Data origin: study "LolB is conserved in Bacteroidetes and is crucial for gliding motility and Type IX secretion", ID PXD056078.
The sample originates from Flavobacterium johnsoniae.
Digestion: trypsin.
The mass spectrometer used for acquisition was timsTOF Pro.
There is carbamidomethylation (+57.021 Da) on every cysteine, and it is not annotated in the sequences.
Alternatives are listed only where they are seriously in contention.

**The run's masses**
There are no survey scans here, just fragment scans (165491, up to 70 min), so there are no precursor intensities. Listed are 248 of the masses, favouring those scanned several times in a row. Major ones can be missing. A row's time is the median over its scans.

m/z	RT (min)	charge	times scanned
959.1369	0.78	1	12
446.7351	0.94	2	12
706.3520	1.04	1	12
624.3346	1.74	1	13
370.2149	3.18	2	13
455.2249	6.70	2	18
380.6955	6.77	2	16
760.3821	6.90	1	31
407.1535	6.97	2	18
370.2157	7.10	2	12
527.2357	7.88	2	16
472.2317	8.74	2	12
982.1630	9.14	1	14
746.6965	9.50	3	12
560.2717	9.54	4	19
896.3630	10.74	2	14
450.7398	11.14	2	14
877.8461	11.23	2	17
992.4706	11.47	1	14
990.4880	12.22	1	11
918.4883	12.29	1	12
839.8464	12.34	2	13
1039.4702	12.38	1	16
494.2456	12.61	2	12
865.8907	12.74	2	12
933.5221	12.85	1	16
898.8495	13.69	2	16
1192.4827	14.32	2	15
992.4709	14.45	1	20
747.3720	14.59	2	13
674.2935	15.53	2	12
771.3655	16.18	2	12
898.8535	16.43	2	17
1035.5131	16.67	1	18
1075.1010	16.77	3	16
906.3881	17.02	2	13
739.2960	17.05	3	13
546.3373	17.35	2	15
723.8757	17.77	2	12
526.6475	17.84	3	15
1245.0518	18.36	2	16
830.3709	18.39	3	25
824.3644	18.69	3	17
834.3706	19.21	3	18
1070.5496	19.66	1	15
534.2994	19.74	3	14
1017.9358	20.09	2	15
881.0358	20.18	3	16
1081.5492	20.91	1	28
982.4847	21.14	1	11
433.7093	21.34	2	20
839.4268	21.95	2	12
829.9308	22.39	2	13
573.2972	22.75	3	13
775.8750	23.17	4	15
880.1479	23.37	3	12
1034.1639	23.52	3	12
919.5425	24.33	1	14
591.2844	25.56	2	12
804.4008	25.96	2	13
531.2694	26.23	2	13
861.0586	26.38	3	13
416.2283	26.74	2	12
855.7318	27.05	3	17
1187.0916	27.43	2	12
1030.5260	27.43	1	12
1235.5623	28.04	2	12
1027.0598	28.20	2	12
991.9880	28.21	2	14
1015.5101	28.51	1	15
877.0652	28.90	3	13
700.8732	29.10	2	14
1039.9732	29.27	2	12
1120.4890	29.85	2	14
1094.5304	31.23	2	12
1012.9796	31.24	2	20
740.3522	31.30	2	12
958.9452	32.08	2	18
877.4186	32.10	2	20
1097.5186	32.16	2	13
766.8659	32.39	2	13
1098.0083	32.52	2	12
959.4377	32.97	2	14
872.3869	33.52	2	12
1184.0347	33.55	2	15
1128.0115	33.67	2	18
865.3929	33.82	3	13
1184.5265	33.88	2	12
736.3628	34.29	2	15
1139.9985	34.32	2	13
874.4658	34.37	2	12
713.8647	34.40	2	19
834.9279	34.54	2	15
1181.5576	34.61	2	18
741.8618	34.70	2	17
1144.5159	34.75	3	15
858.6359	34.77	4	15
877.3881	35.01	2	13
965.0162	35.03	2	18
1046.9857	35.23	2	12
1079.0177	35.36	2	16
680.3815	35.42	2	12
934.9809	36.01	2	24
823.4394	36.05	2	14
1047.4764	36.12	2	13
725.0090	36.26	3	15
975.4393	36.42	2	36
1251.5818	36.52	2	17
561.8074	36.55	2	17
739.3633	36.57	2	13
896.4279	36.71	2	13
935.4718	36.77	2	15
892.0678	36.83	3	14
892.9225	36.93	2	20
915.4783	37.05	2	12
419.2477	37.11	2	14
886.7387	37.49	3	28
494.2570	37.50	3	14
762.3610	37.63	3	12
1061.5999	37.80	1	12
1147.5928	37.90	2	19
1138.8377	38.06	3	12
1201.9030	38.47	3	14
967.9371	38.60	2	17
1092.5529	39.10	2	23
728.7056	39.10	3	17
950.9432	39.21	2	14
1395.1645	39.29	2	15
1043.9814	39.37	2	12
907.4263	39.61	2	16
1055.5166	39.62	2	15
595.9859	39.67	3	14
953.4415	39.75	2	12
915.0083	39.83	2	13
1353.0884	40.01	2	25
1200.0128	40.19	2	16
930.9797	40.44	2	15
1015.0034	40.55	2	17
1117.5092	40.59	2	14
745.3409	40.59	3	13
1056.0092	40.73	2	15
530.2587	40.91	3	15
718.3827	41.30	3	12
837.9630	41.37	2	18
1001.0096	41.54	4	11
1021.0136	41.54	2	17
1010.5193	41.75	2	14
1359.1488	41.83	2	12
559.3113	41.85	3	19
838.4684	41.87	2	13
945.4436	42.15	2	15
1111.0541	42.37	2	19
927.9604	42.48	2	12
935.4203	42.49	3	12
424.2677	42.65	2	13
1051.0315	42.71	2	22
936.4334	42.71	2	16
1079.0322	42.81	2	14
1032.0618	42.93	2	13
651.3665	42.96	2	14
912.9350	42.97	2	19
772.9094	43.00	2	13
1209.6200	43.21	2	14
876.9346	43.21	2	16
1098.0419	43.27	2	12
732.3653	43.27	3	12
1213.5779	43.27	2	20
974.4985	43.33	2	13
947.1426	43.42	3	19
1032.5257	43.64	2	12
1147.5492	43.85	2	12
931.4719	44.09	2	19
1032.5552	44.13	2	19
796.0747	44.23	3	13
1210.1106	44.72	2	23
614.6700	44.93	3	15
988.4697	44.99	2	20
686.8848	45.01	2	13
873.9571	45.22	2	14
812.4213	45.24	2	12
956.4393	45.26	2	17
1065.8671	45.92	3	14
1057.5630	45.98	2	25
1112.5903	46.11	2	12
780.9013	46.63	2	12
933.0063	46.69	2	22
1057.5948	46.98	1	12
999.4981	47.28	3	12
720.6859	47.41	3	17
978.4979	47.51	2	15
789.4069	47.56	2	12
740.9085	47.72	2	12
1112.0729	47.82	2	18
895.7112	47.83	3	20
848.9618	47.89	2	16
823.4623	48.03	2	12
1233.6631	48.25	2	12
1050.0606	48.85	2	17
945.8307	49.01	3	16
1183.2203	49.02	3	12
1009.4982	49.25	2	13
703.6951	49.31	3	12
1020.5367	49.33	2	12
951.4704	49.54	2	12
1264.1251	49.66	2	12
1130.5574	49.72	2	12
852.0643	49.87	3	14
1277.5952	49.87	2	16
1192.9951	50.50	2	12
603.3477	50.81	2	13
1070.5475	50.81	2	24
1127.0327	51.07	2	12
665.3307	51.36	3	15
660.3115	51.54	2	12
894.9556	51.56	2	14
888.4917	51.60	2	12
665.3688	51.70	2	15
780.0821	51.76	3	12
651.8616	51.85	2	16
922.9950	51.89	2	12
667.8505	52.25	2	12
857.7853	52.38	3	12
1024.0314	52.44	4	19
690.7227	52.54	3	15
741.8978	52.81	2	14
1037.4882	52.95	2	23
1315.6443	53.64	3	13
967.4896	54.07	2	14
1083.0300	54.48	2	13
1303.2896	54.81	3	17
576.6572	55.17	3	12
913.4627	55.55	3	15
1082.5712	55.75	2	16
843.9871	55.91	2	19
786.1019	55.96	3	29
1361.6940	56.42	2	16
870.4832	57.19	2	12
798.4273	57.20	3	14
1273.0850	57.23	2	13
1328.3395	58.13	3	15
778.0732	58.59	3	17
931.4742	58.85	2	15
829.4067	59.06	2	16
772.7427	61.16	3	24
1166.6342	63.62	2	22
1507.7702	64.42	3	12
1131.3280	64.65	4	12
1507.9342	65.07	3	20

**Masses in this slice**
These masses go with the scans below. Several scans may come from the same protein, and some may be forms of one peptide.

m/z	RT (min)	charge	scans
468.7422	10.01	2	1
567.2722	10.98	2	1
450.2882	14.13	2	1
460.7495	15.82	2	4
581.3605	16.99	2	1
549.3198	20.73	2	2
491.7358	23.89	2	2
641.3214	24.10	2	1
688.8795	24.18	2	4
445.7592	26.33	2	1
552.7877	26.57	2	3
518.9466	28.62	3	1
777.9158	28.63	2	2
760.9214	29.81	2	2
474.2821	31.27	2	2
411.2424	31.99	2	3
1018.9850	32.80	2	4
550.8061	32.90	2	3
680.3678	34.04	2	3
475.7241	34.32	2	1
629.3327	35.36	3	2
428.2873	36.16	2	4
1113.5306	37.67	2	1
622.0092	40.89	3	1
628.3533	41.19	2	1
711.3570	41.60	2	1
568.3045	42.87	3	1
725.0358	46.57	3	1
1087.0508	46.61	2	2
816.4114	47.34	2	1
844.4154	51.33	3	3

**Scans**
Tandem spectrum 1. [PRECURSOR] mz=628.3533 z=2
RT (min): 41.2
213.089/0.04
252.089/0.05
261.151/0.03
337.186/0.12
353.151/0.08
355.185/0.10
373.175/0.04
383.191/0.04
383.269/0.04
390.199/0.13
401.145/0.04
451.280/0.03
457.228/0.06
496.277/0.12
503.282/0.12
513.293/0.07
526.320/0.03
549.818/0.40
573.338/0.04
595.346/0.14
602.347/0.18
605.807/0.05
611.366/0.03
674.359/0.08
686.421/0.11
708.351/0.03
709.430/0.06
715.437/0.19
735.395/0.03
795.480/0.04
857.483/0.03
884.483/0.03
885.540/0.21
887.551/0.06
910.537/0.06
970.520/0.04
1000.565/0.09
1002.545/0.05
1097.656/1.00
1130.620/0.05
Identified fragments: none
Candidate sequences: no peptide assigned

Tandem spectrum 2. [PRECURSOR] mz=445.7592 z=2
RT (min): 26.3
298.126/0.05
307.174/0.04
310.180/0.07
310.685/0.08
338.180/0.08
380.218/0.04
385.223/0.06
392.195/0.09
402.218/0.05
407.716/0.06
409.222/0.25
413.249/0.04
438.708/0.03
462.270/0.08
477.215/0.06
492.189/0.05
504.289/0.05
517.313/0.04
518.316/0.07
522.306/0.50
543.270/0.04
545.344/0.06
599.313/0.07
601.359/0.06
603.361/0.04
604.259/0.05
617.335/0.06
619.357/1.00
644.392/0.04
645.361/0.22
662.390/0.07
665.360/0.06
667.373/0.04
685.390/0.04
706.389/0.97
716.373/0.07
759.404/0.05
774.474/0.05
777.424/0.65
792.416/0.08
Identified fragments:
- 310.180: y5++
- 338.180: y2
- 380.218: y7-H2O++
- 392.195: y3-NH3
- 409.222: y3
- 522.306: y4
- 619.357: y5
- 706.389: y6
- 759.404: y7-H2O
- 777.424: y7
Candidate sequences: {"LASPIAYR": "99%"}
Protein: 8-oxo-dGTP pyrophosphatase MutT, NUDIX family (SAMN05444388_105352, A0A1M5PFA8)

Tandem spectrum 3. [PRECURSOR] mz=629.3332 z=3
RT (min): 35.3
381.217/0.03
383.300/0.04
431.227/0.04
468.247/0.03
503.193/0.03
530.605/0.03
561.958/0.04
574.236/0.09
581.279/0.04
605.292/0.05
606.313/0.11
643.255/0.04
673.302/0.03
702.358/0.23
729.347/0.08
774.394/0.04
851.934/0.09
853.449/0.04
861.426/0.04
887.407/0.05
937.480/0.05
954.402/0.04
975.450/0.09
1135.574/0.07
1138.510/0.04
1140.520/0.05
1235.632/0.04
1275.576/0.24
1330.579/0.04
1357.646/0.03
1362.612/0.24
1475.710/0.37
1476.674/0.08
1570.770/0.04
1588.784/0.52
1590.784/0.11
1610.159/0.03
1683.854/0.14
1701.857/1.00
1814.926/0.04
Identified fragments:
- 381.217: y3
- 468.247: y4
- 503.193: internal SHYD
- 673.302: y12-NH3++
- 702.358: y6
- 729.347: y13-H2O++
- 861.426: b16-H2O++
- 975.450: y9
- 1138.510: y10
- 1275.576: y11
- 1362.612: y12
- 1475.710: y13
- 1570.770: y14-H2O
- 1588.784: y14
- 1683.854: y15-H2O
- 1701.857: y15
- 1814.926: y16
Candidate sequences: {"ALLLLSHYDSAPHSFSK": "99%"}
Protein: Vacuolar membrane protease (SAMN05444388_10866, A0A1M5RB94)

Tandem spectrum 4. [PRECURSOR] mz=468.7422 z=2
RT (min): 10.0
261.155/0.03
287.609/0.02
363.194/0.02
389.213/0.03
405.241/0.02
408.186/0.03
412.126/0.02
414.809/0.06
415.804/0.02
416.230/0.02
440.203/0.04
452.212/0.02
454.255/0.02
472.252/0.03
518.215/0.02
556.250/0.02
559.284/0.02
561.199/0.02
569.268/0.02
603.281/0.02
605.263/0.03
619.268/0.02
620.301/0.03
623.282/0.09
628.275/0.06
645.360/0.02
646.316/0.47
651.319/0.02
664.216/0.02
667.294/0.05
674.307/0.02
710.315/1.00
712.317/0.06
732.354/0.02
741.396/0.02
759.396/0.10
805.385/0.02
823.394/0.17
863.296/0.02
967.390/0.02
Identified fragments:
- 261.155: y3
- 389.213: y5
- 472.252: y6-CH4SO
- 559.284: y7-CH4SO
- 605.263: y7-H2O
- 623.282: y7
- 646.316: y8-CH4SO
- 710.315: y8
- 759.396: y9-CH4SO
- 805.385: y9-H2O
- 823.394: y9
Candidate sequences: {"IISSM[Oxidation]GAGGK": "99%"}
Protein: UBA/THIF-type NAD/FAD binding protein (Fjoh_2776, A5FG62)

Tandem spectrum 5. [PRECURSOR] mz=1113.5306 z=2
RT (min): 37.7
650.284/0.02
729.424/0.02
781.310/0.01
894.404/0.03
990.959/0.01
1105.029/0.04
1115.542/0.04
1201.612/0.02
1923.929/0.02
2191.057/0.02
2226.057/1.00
Identified fragments:
- 650.284: b7
- 729.424: y7
- 781.310: b8
- 894.404: b9
- 1105.029: precursor-NH3++
- 1201.612: y11
- 1923.929: y17
- 2226.057: precursor
Candidate sequences: {"GTSGPSYMLMETNQGNQALVK": "90%"}
Protein: Vacuolar membrane protease (SAMN05444388_10866, A0A1M5RB94)

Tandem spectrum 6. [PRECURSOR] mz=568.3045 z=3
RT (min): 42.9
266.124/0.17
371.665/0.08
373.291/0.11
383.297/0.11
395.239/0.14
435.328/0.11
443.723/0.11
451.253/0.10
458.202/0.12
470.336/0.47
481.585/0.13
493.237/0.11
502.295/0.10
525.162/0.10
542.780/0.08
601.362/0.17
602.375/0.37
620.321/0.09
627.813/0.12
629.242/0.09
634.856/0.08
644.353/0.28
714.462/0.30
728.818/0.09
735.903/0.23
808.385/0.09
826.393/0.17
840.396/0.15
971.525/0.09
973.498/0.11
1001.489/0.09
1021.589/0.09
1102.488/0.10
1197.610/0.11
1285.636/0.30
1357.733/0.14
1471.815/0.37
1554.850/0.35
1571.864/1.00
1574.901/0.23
Identified fragments:
- 266.124: internal HQ
- 470.336: y4
- 502.295: y9-H2O++
- 634.856: y11-H2O++
- 714.462: y6
- 735.903: y13++
- 808.385: b8-H2O
- 826.393: b8
- 1021.589: y9
- 1357.733: y12
- 1554.850: y14-NH3
- 1571.864: y14
Candidate sequences: {"MTLAHQGSYLMPLLK": "99%"}
Protein: Vacuolar membrane protease (SAMN05444388_10866, A0A1M5RB94)

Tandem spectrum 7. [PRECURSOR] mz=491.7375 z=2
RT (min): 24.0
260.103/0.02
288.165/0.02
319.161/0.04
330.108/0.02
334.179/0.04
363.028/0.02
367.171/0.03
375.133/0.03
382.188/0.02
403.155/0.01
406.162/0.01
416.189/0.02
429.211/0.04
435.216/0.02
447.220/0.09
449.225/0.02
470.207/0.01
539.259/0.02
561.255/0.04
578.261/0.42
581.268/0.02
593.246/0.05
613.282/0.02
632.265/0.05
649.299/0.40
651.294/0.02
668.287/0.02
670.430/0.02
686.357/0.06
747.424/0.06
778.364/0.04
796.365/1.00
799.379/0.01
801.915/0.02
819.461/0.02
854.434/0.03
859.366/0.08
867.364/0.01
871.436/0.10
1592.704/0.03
Identified fragments:
- 319.161: y3
- 334.179: b3
- 375.133: internal MQD
- 429.211: y4-H2O
- 447.220: y4
- 449.225: internal VFAM
- 578.261: y5
- 632.265: y6-NH3
- 649.299: y6
- 778.364: y7-H2O
- 796.365: y7
Candidate sequences: {"SVFAMQDGK": "99%"}
Protein: DUF4197 domain-containing protein (SAMN05444388_10568, A0A1M5NN67)

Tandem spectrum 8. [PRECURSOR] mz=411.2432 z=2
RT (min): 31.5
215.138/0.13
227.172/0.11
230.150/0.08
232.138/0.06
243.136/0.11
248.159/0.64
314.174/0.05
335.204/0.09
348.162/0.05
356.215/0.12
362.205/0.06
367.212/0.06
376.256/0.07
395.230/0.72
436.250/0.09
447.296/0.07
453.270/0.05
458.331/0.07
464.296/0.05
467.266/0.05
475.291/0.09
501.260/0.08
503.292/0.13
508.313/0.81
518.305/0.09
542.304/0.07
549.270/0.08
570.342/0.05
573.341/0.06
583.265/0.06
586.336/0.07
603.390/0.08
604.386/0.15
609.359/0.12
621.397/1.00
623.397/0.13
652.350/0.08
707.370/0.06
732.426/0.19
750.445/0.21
Identified fragments:
- 215.138: internal EL-CO
- 230.150: y2-H2O
- 243.136: internal EL
- 248.159: y2
- 314.174: b3
- 362.205: internal LFT
- 367.212: y6-NH3++
- 395.230: y3
- 475.291: internal LLFT
- 508.313: y4
- 603.390: y5-H2O
- 621.397: y5
- 732.426: y6-H2O
- 750.445: y6
Candidate sequences: {"AELLFTK": "98%"}
Protein: UBA/THIF-type NAD/FAD binding protein (Fjoh_2776, A5FG62)

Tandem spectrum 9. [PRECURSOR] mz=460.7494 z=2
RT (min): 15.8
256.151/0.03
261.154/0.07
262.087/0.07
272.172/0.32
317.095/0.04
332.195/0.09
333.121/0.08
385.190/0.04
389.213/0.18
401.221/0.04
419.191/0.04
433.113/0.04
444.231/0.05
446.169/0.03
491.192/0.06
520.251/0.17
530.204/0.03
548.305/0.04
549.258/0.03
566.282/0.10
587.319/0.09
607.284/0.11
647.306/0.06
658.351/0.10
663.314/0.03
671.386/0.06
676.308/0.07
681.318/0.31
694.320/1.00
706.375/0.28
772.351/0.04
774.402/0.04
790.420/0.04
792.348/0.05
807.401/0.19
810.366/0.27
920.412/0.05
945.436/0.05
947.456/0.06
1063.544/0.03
Against scan 4, this peptide measures about 15.99 Da lighter. Shared peaks include scan 4's y3 and y5. Shifted by that mass: scan 4's y7 to 607.284, y8 to 694.320, y9 to 807.401.
Identified fragments:
- 261.154: y3
- 332.195: y4
- 389.213: y5
- 419.191: internal ISSM
- 520.251: y6
- 607.284: y7
- 676.308: y8-H2O
- 694.320: y8
- 807.401: y9
Candidate sequences: {"IISSMGAGGK": "99%"}
Protein: UBA/THIF-type NAD/FAD binding protein (Fjoh_2776, A5FG62)

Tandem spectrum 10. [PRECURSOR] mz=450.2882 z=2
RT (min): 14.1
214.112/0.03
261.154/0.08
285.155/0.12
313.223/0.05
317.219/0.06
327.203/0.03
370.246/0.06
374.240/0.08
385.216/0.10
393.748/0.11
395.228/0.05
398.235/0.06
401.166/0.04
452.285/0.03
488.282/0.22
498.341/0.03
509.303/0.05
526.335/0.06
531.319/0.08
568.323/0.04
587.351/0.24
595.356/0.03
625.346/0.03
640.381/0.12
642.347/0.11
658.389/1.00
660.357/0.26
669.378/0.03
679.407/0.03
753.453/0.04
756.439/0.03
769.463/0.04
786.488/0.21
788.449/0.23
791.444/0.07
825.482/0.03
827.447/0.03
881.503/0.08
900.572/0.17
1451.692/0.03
Identified fragments:
- 261.154: y2
- 285.155: internal AVN
- 313.223: b3
- 327.203: internal VNI
- 374.240: y3
- 393.748: y7++
- 488.282: y4
- 498.341: a5
- 509.303: b5-NH3
- 526.335: b5
- 587.351: y5
- 658.389: y6
- 769.463: y7-NH3
- 786.488: y7
Candidate sequences: {"LKAVNINK": "99%"}
Protein: UBA/THIF-type NAD/FAD binding protein (Fjoh_2776, A5FG62)

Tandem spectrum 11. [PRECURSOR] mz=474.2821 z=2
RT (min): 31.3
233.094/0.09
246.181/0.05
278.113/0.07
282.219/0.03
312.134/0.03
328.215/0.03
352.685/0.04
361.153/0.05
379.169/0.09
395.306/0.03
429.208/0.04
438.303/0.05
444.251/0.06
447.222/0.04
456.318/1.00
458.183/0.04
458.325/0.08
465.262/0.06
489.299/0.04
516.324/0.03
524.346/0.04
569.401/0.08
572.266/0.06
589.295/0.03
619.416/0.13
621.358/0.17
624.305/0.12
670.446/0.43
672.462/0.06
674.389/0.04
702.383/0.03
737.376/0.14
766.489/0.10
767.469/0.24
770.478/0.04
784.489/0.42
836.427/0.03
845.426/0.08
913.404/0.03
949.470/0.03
Identified fragments:
- 246.181: y2
- 278.113: b2
- 361.153: b3-H2O
- 456.318: y4
- 569.401: y5
- 572.266: b5-NH3
- 589.295: b5
- 670.446: y6
- 674.389: a6
- 702.383: b6
- 766.489: y7-H2O
- 767.469: y7-NH3
- 784.489: y7
Candidate sequences: {"YNTIPLVK": "99%"}
Protein: DUF4197 domain-containing protein (SAMN05444388_10568, A0A1M5NN67)

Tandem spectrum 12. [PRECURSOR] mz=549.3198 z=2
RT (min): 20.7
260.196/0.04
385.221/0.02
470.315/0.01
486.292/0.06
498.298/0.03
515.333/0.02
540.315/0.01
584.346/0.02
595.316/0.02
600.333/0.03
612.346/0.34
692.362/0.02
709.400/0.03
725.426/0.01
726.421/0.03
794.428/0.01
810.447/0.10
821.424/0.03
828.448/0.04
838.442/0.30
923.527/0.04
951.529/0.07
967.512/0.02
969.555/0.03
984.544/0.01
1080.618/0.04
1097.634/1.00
Identified fragments:
- 260.196: y2
- 385.221: b3
- 486.292: y4
- 498.298: b4
- 540.315: precursor-H2O++
- 595.316: b5-NH3
- 600.333: y5
- 612.346: b5
- 692.362: b6-NH3
- 709.400: b6
- 810.447: y7-H2O
- 821.424: b7-NH3
- 828.448: y7
- 838.442: b7
- 923.527: a8
- 951.529: b8
- 967.512: y8-NH3
- 984.544: y8
- 1097.634: precursor
Candidate sequences: {"LRDINPELK": "99%"}
Protein: UBA/THIF-type NAD/FAD binding protein (Fjoh_2776, A5FG62)

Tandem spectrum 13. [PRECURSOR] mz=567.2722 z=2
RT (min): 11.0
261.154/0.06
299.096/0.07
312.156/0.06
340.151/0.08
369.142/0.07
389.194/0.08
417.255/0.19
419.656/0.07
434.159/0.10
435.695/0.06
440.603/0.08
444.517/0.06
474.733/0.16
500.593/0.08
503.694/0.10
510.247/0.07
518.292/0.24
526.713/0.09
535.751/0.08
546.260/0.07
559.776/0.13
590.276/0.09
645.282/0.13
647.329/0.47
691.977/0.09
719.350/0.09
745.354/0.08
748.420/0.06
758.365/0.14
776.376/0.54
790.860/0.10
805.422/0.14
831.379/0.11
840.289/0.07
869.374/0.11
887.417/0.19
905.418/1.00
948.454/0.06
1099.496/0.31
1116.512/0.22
Identified fragments:
- 261.154: y2
- 340.151: b3-H2O
- 518.292: y5
- 647.329: y6
- 758.365: y7-H2O
- 776.376: y7
- 905.418: y8
Candidate sequences: {"EVEEETGVNK": "99%"}
Protein: 8-oxo-dGTP pyrophosphatase MutT, NUDIX family (SAMN05444388_105352, A0A1M5PFA8)

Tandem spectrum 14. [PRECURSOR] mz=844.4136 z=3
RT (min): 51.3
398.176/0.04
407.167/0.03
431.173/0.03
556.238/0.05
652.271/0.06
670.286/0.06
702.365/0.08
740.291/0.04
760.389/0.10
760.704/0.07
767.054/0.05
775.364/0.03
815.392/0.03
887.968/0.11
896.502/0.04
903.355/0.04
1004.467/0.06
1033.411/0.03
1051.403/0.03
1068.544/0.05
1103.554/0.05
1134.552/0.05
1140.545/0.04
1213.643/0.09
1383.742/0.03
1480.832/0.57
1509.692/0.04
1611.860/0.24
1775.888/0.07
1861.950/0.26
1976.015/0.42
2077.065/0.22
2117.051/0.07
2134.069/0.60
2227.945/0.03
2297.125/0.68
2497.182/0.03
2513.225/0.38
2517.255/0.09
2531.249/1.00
Identified fragments:
- 398.176: b3
- 556.238: b5
- 652.271: b6-H2O
- 670.286: b6
- 740.291: b7-NH3
- 887.968: y16++
- 896.502: y8
- 903.355: b8-NH3
- 1033.411: b9-H2O
- 1051.403: b9
- 1140.545: y21-NH3++
- 1480.832: y14
- 1611.860: y15
- 1861.950: y17
- 1976.015: y18
- 2077.065: y19
- 2117.051: y20-NH3
- 2134.069: y20
- 2297.125: y21
- 2531.249: precursor
Candidate sequences: {"SFYGTNSYMPGLFGLHAAETVIR": "90%"}
Protein: UBA/THIF-type NAD/FAD binding protein (Fjoh_2776, A5FG62)

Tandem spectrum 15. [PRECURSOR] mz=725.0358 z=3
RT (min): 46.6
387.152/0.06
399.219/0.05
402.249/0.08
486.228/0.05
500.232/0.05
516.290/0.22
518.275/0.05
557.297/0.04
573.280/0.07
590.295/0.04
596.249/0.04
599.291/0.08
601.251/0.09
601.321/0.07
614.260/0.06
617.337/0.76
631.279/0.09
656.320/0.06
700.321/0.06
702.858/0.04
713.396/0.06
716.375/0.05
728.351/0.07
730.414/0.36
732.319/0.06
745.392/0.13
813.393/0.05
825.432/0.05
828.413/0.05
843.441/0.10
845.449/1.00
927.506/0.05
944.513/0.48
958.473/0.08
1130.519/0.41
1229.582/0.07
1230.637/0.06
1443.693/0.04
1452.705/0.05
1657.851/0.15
Identified fragments:
- 387.152: internal VDGD
- 402.249: y3
- 516.290: y4
- 614.260: b7-NH3
- 617.337: y5
- 631.279: b7
- 713.396: y6-NH3
- 730.414: y6
- 825.432: b9-H2O
- 828.413: y7-NH3
- 843.441: b9
- 845.449: y7
- 927.506: y8-NH3
- 944.513: y8
- 958.473: b10
- 1130.519: b12
- 1229.582: b13
- 1443.693: b15
Candidate sequences: {"AGVGNMTIVDGDVVDITNINR": "99%"}
Protein: UBA/THIF-type NAD/FAD binding protein (Fjoh_2776, A5FG62)

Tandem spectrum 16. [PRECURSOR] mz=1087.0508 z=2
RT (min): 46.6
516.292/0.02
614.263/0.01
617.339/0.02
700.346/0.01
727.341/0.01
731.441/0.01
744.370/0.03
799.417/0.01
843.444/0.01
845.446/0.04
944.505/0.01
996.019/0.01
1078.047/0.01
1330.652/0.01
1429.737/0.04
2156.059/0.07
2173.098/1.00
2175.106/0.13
The same neutral mass as scan 15, in a different charge state and at about the same time. The peaks in common include that scan's b9, y4, y5, y7 and y8.
Identified fragments:
- 516.292: y4
- 614.263: b7-NH3
- 617.339: y5
- 727.341: b8-NH3
- 744.370: b8
- 843.444: b9
- 845.446: y7
- 944.505: y8
- 1078.047: precursor-H2O++
- 1330.652: y12
- 1429.737: y13
- 2173.098: precursor
Candidate sequences: {"AGVGNMTIVDGDVVDITNINR": "90%"}
Protein: UBA/THIF-type NAD/FAD binding protein (Fjoh_2776, A5FG62)

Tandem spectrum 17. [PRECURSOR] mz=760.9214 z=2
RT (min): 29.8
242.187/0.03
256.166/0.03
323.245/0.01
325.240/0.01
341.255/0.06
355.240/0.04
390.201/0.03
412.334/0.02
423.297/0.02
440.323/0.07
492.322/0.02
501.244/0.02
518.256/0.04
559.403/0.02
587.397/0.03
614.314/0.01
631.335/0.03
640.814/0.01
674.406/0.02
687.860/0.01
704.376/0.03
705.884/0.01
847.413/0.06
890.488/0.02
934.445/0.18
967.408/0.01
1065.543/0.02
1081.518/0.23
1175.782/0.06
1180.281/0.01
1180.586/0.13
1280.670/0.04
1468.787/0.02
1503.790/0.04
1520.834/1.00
Identified fragments:
- 242.187: b2
- 323.245: b3-H2O
- 341.255: b3
- 390.201: y3
- 423.297: b4-NH3
- 440.323: b4
- 518.256: y4
- 587.397: b5
- 614.314: y5-NH3
- 631.335: y5
- 687.860: b12++
- 704.376: y12++
- 847.413: y7
- 890.488: b8
- 934.445: y8
- 1081.518: y9
- 1180.586: y10
- 1520.834: precursor
Candidate sequences: {"LKVVFSSEIQNEK": "99%"}
Protein: UBA/THIF-type NAD/FAD binding protein (Fjoh_2776, A5FG62)

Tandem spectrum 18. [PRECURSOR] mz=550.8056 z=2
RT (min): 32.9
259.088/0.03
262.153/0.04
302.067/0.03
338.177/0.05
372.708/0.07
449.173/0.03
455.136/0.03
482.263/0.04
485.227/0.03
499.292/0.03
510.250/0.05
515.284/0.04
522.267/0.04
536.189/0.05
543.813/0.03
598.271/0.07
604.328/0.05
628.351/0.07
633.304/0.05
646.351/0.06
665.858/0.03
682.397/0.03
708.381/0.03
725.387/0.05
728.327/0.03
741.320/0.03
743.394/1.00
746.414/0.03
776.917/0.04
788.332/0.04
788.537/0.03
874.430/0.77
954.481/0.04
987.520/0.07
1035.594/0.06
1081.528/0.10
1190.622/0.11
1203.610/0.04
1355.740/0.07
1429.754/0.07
Identified fragments:
- 499.292: y4-H2O
- 646.351: y5
- 725.387: y6-H2O
- 743.394: y6
- 874.430: y7
- 954.481: b8
- 987.520: y8
Candidate sequences: {"ILMPEELQK": "99%"}
Protein: DUF4197 domain-containing protein (SAMN05444388_10568, A0A1M5NN67)

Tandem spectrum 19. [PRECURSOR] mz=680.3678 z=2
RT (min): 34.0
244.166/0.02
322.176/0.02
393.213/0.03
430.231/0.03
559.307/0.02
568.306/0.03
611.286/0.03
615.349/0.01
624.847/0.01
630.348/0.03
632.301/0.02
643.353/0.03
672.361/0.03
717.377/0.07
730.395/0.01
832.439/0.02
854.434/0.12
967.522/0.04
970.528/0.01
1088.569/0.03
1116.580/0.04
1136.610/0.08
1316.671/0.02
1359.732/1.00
Identified fragments:
- 244.166: y2
- 322.176: b3
- 393.213: b4
- 430.231: y4
- 559.307: y11-H2O++
- 568.306: y11++
- 624.847: y12++
- 630.348: y6
- 643.353: b6
- 717.377: y7
- 730.395: b7
- 854.434: y8
- 967.522: y9
- 1088.569: a11
- 1116.580: b11
- 1359.732: precursor
Candidate sequences: {"[Gln->pyro-Glu]-QLPALHSTVGEPK": "99%"}
Protein: UBA/THIF-type NAD/FAD binding protein (Fjoh_2776, A5FG62)

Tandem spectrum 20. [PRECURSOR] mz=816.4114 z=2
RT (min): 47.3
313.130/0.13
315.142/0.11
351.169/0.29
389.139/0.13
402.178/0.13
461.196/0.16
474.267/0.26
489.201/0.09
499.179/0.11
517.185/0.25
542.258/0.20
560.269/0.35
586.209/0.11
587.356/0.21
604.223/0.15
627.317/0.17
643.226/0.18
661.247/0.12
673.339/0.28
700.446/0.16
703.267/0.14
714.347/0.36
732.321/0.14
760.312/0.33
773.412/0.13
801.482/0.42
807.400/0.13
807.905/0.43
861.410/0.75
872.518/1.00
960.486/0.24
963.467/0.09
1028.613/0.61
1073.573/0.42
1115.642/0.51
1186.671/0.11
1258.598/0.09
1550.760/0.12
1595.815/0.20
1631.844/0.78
Identified fragments:
- 474.267: y4
- 499.179: b6-H2O
- 517.185: b6
- 586.209: b7-H2O
- 587.356: y5
- 604.223: b7
- 643.226: b8-H2O
- 661.247: b8
- 700.446: y6
- 732.321: a9
- 760.312: b9
- 801.482: y7
- 807.400: precursor-H2O++
- 807.905: precursor-NH3++
- 872.518: y8
- 1028.613: y10
- 1115.642: y11
- 1186.671: y12
Candidate sequences: {"GASDDASGVATILEGIR": "99%"}
Protein: Vacuolar membrane protease (SAMN05444388_10866, A0A1M5RB94)
Apparently also in the isolation window: ASSSQVLVFSYIGM[Oxidation]K, charge 2, m/z 816.92; its peaks: y3 351.169, b5 461.196, b6 560.269, y5 627.317, y6 714.347, y8 960.486, y9 1073.573

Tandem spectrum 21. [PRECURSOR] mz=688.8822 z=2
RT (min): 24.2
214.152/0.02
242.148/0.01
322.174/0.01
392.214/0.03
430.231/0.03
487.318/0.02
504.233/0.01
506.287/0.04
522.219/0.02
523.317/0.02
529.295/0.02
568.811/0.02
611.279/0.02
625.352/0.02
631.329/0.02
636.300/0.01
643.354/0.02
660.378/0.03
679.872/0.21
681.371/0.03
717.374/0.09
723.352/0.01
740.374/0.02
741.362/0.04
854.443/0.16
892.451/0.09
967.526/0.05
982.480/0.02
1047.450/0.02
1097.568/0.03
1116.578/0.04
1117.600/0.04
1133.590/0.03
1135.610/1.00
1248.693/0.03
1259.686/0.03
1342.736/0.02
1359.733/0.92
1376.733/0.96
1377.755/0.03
Relative to scan 19, the neutral mass is about 17.03 Da heavier. Shared peaks include scan 19's y4, y7, y8 and y9. Moved by the same mass: that scan's b6 to 660.378, b11 to 1133.590.
Identified fragments:
- 214.152: a2
- 242.148: b2
- 322.174: b3-NH3
- 430.231: y4
- 523.317: b5
- 529.295: y5
- 643.354: b6-NH3
- 660.378: b6
- 679.872: precursor-H2O++
- 717.374: y7
- 854.443: y8
- 967.526: y9
- 1116.578: b11-NH3
- 1117.600: y11-H2O
- 1133.590: b11
- 1135.610: y11
- 1248.693: y12
Candidate sequences: {"QLPALHSTVGEPK": "99%"}
Protein: UBA/THIF-type NAD/FAD binding protein (Fjoh_2776, A5FG62)

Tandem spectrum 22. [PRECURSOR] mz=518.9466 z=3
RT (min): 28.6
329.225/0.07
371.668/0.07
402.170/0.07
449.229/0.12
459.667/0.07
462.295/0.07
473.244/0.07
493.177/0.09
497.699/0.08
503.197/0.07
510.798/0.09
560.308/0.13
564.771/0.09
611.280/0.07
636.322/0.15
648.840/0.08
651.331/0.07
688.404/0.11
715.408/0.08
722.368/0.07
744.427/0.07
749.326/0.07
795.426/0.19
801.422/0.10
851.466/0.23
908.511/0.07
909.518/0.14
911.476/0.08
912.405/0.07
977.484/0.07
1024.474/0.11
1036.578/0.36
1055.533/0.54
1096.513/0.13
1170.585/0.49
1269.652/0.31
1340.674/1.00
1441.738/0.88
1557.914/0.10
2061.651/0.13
Identified fragments:
- 560.308: y5
- 688.404: y6
- 851.466: y7
- 1170.585: y10
- 1269.652: y11
- 1340.674: y12
- 1441.738: y13
Candidate sequences: {"LTAVDGFYKNEAVK": "99%"}
Protein: DUF4197 domain-containing protein (SAMN05444388_10568, A0A1M5NN67)

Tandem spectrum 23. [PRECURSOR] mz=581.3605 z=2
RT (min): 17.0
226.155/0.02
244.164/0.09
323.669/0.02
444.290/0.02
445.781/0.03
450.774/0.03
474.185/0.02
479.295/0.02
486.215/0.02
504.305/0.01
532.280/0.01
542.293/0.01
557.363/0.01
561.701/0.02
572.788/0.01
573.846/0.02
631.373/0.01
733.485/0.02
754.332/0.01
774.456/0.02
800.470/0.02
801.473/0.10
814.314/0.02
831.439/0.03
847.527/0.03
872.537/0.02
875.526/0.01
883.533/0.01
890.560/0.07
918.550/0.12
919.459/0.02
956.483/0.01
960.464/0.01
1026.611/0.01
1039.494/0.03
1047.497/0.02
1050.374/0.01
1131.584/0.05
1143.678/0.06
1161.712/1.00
Identified fragments: none
Candidate sequences: unassigned

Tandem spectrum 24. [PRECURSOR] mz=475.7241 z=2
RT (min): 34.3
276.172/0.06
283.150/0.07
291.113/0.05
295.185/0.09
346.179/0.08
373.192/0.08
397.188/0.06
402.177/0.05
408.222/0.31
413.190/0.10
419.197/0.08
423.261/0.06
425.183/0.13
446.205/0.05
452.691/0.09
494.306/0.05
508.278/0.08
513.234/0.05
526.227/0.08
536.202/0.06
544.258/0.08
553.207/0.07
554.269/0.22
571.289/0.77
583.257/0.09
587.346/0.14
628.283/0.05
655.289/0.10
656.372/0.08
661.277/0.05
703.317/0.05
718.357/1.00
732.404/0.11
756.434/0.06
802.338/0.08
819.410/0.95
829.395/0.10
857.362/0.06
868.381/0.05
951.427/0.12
Identified fragments:
- 276.172: y2-H2O
- 408.222: y3
- 425.183: internal FYN
- 526.227: internal TFYN
- 554.269: y4-NH3
- 571.289: y4
- 718.357: y5
- 819.410: y6
Candidate sequences: {"MTFYNFK": "98%"}
Protein: Vacuolar membrane protease (SAMN05444388_10866, A0A1M5RB94)

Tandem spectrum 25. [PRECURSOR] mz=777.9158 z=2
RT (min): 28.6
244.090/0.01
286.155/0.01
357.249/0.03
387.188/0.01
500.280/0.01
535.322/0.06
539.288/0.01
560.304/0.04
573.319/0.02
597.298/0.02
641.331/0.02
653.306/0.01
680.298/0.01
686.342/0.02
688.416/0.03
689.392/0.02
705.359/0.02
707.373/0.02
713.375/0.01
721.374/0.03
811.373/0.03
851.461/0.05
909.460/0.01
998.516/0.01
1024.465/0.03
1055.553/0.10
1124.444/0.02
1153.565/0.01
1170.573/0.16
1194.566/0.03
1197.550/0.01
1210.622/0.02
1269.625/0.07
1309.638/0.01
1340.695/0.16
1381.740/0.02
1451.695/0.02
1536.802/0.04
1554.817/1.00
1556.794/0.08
Same neutral mass as scan 22, in a different charge state and at about the same time. The peaks in common include that scan's y5, y7, y10, y11 and y12.
Identified fragments:
- 387.188: internal TAVD
- 500.280: b5
- 539.288: b6-H2O
- 560.304: y5
- 686.342: b7-H2O
- 721.374: y13++
- 851.461: y7
- 998.516: y8
- 1055.553: y9
- 1153.565: y10-NH3
- 1170.573: y10
- 1269.625: y11
- 1309.638: b12
- 1340.695: y12
- 1554.817: precursor
Candidate sequences: {"LTAVDGFYKNEAVK": "99%"}
Protein: DUF4197 domain-containing protein (SAMN05444388_10568, A0A1M5NN67)

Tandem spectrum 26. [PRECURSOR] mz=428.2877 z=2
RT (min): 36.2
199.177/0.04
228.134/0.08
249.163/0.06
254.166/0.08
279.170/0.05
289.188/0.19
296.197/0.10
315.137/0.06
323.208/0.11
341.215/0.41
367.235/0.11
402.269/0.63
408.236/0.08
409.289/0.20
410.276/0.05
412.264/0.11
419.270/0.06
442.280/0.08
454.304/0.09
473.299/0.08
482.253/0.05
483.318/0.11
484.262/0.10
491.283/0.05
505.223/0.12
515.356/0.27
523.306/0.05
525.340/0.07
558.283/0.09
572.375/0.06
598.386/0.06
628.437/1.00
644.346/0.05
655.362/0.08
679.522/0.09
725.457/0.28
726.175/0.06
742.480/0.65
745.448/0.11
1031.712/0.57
Identified fragments:
- 228.134: b2
- 289.188: y3
- 323.208: b3-H2O
- 341.215: b3
- 402.269: y4
- 454.304: b4
- 515.356: y5
- 628.437: y6
- 725.457: y7-NH3
- 742.480: y7
Candidate sequences: {"LNLIIAAK": "99%"}
Protein: UBA/THIF-type NAD/FAD binding protein (Fjoh_2776, A5FG62)

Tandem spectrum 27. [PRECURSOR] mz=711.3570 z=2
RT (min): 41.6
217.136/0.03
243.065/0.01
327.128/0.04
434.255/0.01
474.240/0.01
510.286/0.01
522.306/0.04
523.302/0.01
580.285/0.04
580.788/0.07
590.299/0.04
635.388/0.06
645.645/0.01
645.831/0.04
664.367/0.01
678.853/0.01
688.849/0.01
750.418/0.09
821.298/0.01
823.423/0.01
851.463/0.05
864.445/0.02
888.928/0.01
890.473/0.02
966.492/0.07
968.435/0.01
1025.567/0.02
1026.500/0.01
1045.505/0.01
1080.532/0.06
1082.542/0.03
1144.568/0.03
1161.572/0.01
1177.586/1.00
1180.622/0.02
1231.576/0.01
Identified fragments:
- 217.136: a2
- 327.128: internal PND
- 522.306: y4
- 580.285: y10-H2O++
- 580.788: y10-NH3++
- 635.388: y5
- 750.418: y6
- 851.463: y7
- 966.492: y8
- 1080.532: y9
- 1177.586: y10
Candidate sequences: {"MLPNDTDLTVFR": "99%"}
Protein: Vacuolar membrane protease (SAMN05444388_10866, A0A1M5RB94)

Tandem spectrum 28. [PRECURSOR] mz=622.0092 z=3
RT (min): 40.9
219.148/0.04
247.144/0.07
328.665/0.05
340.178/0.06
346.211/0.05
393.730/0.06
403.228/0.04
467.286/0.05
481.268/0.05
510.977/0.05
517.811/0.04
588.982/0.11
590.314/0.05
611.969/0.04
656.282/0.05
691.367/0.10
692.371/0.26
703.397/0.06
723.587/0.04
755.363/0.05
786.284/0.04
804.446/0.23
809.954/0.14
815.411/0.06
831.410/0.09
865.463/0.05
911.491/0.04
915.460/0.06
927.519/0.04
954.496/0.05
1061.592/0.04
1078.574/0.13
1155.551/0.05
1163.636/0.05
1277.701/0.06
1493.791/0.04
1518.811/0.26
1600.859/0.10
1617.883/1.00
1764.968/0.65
Identified fragments:
- 219.148: a2
- 247.144: b2
- 346.211: b3
- 590.314: y5
- 691.367: y6
- 804.446: y7
- 1518.811: y13
- 1600.859: y14-NH3
- 1617.883: y14
- 1764.968: y15
Candidate sequences: {"VFVNDKPLFLTNEISK": "90%"}
Protein: 8-oxo-dGTP pyrophosphatase MutT, NUDIX family (SAMN05444388_105352, A0A1M5PFA8)

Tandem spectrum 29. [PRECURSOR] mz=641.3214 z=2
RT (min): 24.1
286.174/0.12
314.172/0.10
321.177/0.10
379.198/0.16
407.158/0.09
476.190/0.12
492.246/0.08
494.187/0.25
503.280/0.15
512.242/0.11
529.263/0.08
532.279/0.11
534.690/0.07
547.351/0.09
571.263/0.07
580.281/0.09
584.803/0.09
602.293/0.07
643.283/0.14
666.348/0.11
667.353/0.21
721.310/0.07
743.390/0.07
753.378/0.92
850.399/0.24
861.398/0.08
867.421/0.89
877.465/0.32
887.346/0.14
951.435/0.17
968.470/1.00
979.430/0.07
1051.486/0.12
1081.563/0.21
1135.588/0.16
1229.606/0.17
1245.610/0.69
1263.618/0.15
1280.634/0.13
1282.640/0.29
Identified fragments:
- 286.174: a3
- 314.172: b3
- 407.158: internal YEN
- 494.187: internal NSYE
- 503.280: y4
- 512.242: b5-NH3
- 529.263: b5
- 532.279: y9-H2O++
- 666.348: y5
- 753.378: y6
- 850.399: y7-NH3
- 867.421: y7
- 951.435: y8-NH3
- 968.470: y8
- 1081.563: y9
Candidate sequences: {"EALTNSYENIK": "99%"}
Protein: 8-oxo-dGTP pyrophosphatase MutT, NUDIX family (SAMN05444388_105352, A0A1M5PFA8)

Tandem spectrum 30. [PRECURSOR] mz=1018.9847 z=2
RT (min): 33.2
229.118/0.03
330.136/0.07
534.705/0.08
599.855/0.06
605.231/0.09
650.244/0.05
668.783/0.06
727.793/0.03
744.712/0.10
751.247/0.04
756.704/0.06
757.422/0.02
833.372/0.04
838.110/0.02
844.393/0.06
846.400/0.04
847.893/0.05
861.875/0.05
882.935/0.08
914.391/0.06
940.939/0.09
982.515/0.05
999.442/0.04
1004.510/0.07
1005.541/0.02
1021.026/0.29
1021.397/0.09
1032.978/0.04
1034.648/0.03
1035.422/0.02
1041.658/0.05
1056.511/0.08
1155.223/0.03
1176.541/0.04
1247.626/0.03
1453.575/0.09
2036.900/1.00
Identified fragments: none
Candidate sequences: no reliable match

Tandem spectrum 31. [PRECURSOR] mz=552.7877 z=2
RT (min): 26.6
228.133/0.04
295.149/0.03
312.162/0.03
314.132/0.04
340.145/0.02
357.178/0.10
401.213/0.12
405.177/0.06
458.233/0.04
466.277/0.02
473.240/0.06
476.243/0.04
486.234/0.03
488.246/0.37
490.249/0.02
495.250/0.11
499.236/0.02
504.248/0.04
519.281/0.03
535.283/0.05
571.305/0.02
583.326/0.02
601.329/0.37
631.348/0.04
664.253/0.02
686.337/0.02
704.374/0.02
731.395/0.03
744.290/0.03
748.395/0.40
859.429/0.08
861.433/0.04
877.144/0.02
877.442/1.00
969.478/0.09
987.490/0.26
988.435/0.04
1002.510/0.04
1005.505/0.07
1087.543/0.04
Identified fragments:
- 228.133: b2
- 314.132: internal SPE
- 340.145: b3-NH3
- 357.178: b3
- 401.213: y3
- 405.177: internal QEF
- 486.234: b4-H2O
- 488.246: y4
- 504.248: b4
- 583.326: y5-H2O
- 601.329: y5
- 704.374: b6
- 748.395: y6
- 859.429: y7-H2O
- 877.442: y7
- 987.490: y8-H2O
- 1005.505: y8
Candidate sequences: {"VQEFLSPER": "99%"}
Protein: UBA/THIF-type NAD/FAD binding protein (Fjoh_2776, A5FG62)

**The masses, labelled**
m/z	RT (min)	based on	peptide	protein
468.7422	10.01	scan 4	IISSM[Oxidation]GAGGK	UBA/THIF-type NAD/FAD binding protein (A5FG62)
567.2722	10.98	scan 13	EVEEETGVNK	8-oxo-dGTP pyrophosphatase MutT, NUDIX family (A0A1M5PFA8)
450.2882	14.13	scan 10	LKAVNINK	UBA/THIF-type NAD/FAD binding protein (A5FG62)
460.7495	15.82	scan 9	IISSMGAGGK	UBA/THIF-type NAD/FAD binding protein (A5FG62)
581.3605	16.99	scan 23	unknown	-
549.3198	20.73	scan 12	LRDINPELK	UBA/THIF-type NAD/FAD binding protein (A5FG62)
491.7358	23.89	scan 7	SVFAMQDGK	DUF4197 domain-containing protein (A0A1M5NN67)
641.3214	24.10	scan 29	EALTNSYENIK	8-oxo-dGTP pyrophosphatase MutT, NUDIX family (A0A1M5PFA8)
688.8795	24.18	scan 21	QLPALHSTVGEPK	UBA/THIF-type NAD/FAD binding protein (A5FG62)
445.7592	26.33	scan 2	LASPIAYR	8-oxo-dGTP pyrophosphatase MutT, NUDIX family (A0A1M5PFA8)
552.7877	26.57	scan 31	VQEFLSPER	UBA/THIF-type NAD/FAD binding protein (A5FG62)
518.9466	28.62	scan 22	LTAVDGFYKNEAVK	DUF4197 domain-containing protein (A0A1M5NN67)
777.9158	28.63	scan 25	LTAVDGFYKNEAVK	DUF4197 domain-containing protein (A0A1M5NN67)
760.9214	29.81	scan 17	LKVVFSSEIQNEK	UBA/THIF-type NAD/FAD binding protein (A5FG62)
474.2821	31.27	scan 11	YNTIPLVK	DUF4197 domain-containing protein (A0A1M5NN67)
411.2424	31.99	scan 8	AELLFTK	UBA/THIF-type NAD/FAD binding protein (A5FG62)
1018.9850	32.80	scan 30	unknown	-
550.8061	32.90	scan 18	ILMPEELQK	DUF4197 domain-containing protein (A0A1M5NN67)
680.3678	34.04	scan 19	[Gln->pyro-Glu]-QLPALHSTVGEPK	UBA/THIF-type NAD/FAD binding protein (A5FG62)
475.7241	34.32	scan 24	MTFYNFK	Vacuolar membrane protease (A0A1M5RB94)
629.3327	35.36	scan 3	ALLLLSHYDSAPHSFSK	Vacuolar membrane protease (A0A1M5RB94)
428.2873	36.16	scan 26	LNLIIAAK	UBA/THIF-type NAD/FAD binding protein (A5FG62)
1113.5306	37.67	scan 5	GTSGPSYMLMETNQGNQALVK	Vacuolar membrane protease (A0A1M5RB94)
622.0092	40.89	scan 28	VFVNDKPLFLTNEISK	8-oxo-dGTP pyrophosphatase MutT, NUDIX family (A0A1M5PFA8)
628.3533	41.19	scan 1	unknown	-
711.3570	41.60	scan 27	MLPNDTDLTVFR	Vacuolar membrane protease (A0A1M5RB94)
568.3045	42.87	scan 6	MTLAHQGSYLMPLLK	Vacuolar membrane protease (A0A1M5RB94)
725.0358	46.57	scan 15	AGVGNMTIVDGDVVDITNINR	UBA/THIF-type NAD/FAD binding protein (A5FG62)
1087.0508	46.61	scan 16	AGVGNMTIVDGDVVDITNINR	UBA/THIF-type NAD/FAD binding protein (A5FG62)
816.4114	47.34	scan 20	GASDDASGVATILEGIR	Vacuolar membrane protease (A0A1M5RB94)
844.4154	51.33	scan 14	SFYGTNSYMPGLFGLHAAETVIR	UBA/THIF-type NAD/FAD binding protein (A5FG62)

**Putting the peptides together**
- Scans 2, 13, 28 and 29: 4 peptides of 8-oxo-dGTP pyrophosphatase MutT, NUDIX family (SAMN05444388_105352, A0A1M5PFA8). These scans cover residues 4-19, 112-121, 180-190 and 203-210 of its 216 residues.
- Scans 3, 5, 6, 20, 24 and 27: 6 peptides of Vacuolar membrane protease (SAMN05444388_10866, A0A1M5RB94). These scans cover residues 114-147, 198-218, 240-251, 283-297 and 672-678 of its 799 residues.
- Scans 4, 8, 9, 10, 12, 14, 15, 16, 17, 19, 21, 26 and 31: 10 peptides of UBA/THIF-type NAD/FAD binding protein (Fjoh_2776, A5FG62). These scans cover residues 8-14, 44-77, 85-93, 97-105, 128-135, 141-150, 177-197 and 210-232 of its 237 residues.
- Scans 7, 11, 18, 22 and 25: 4 peptides of DUF4197 domain-containing protein (SAMN05444388_10568, A0A1M5NN67). These scans cover residues 60-82, 181-188 and 231-239 of its 239 residues.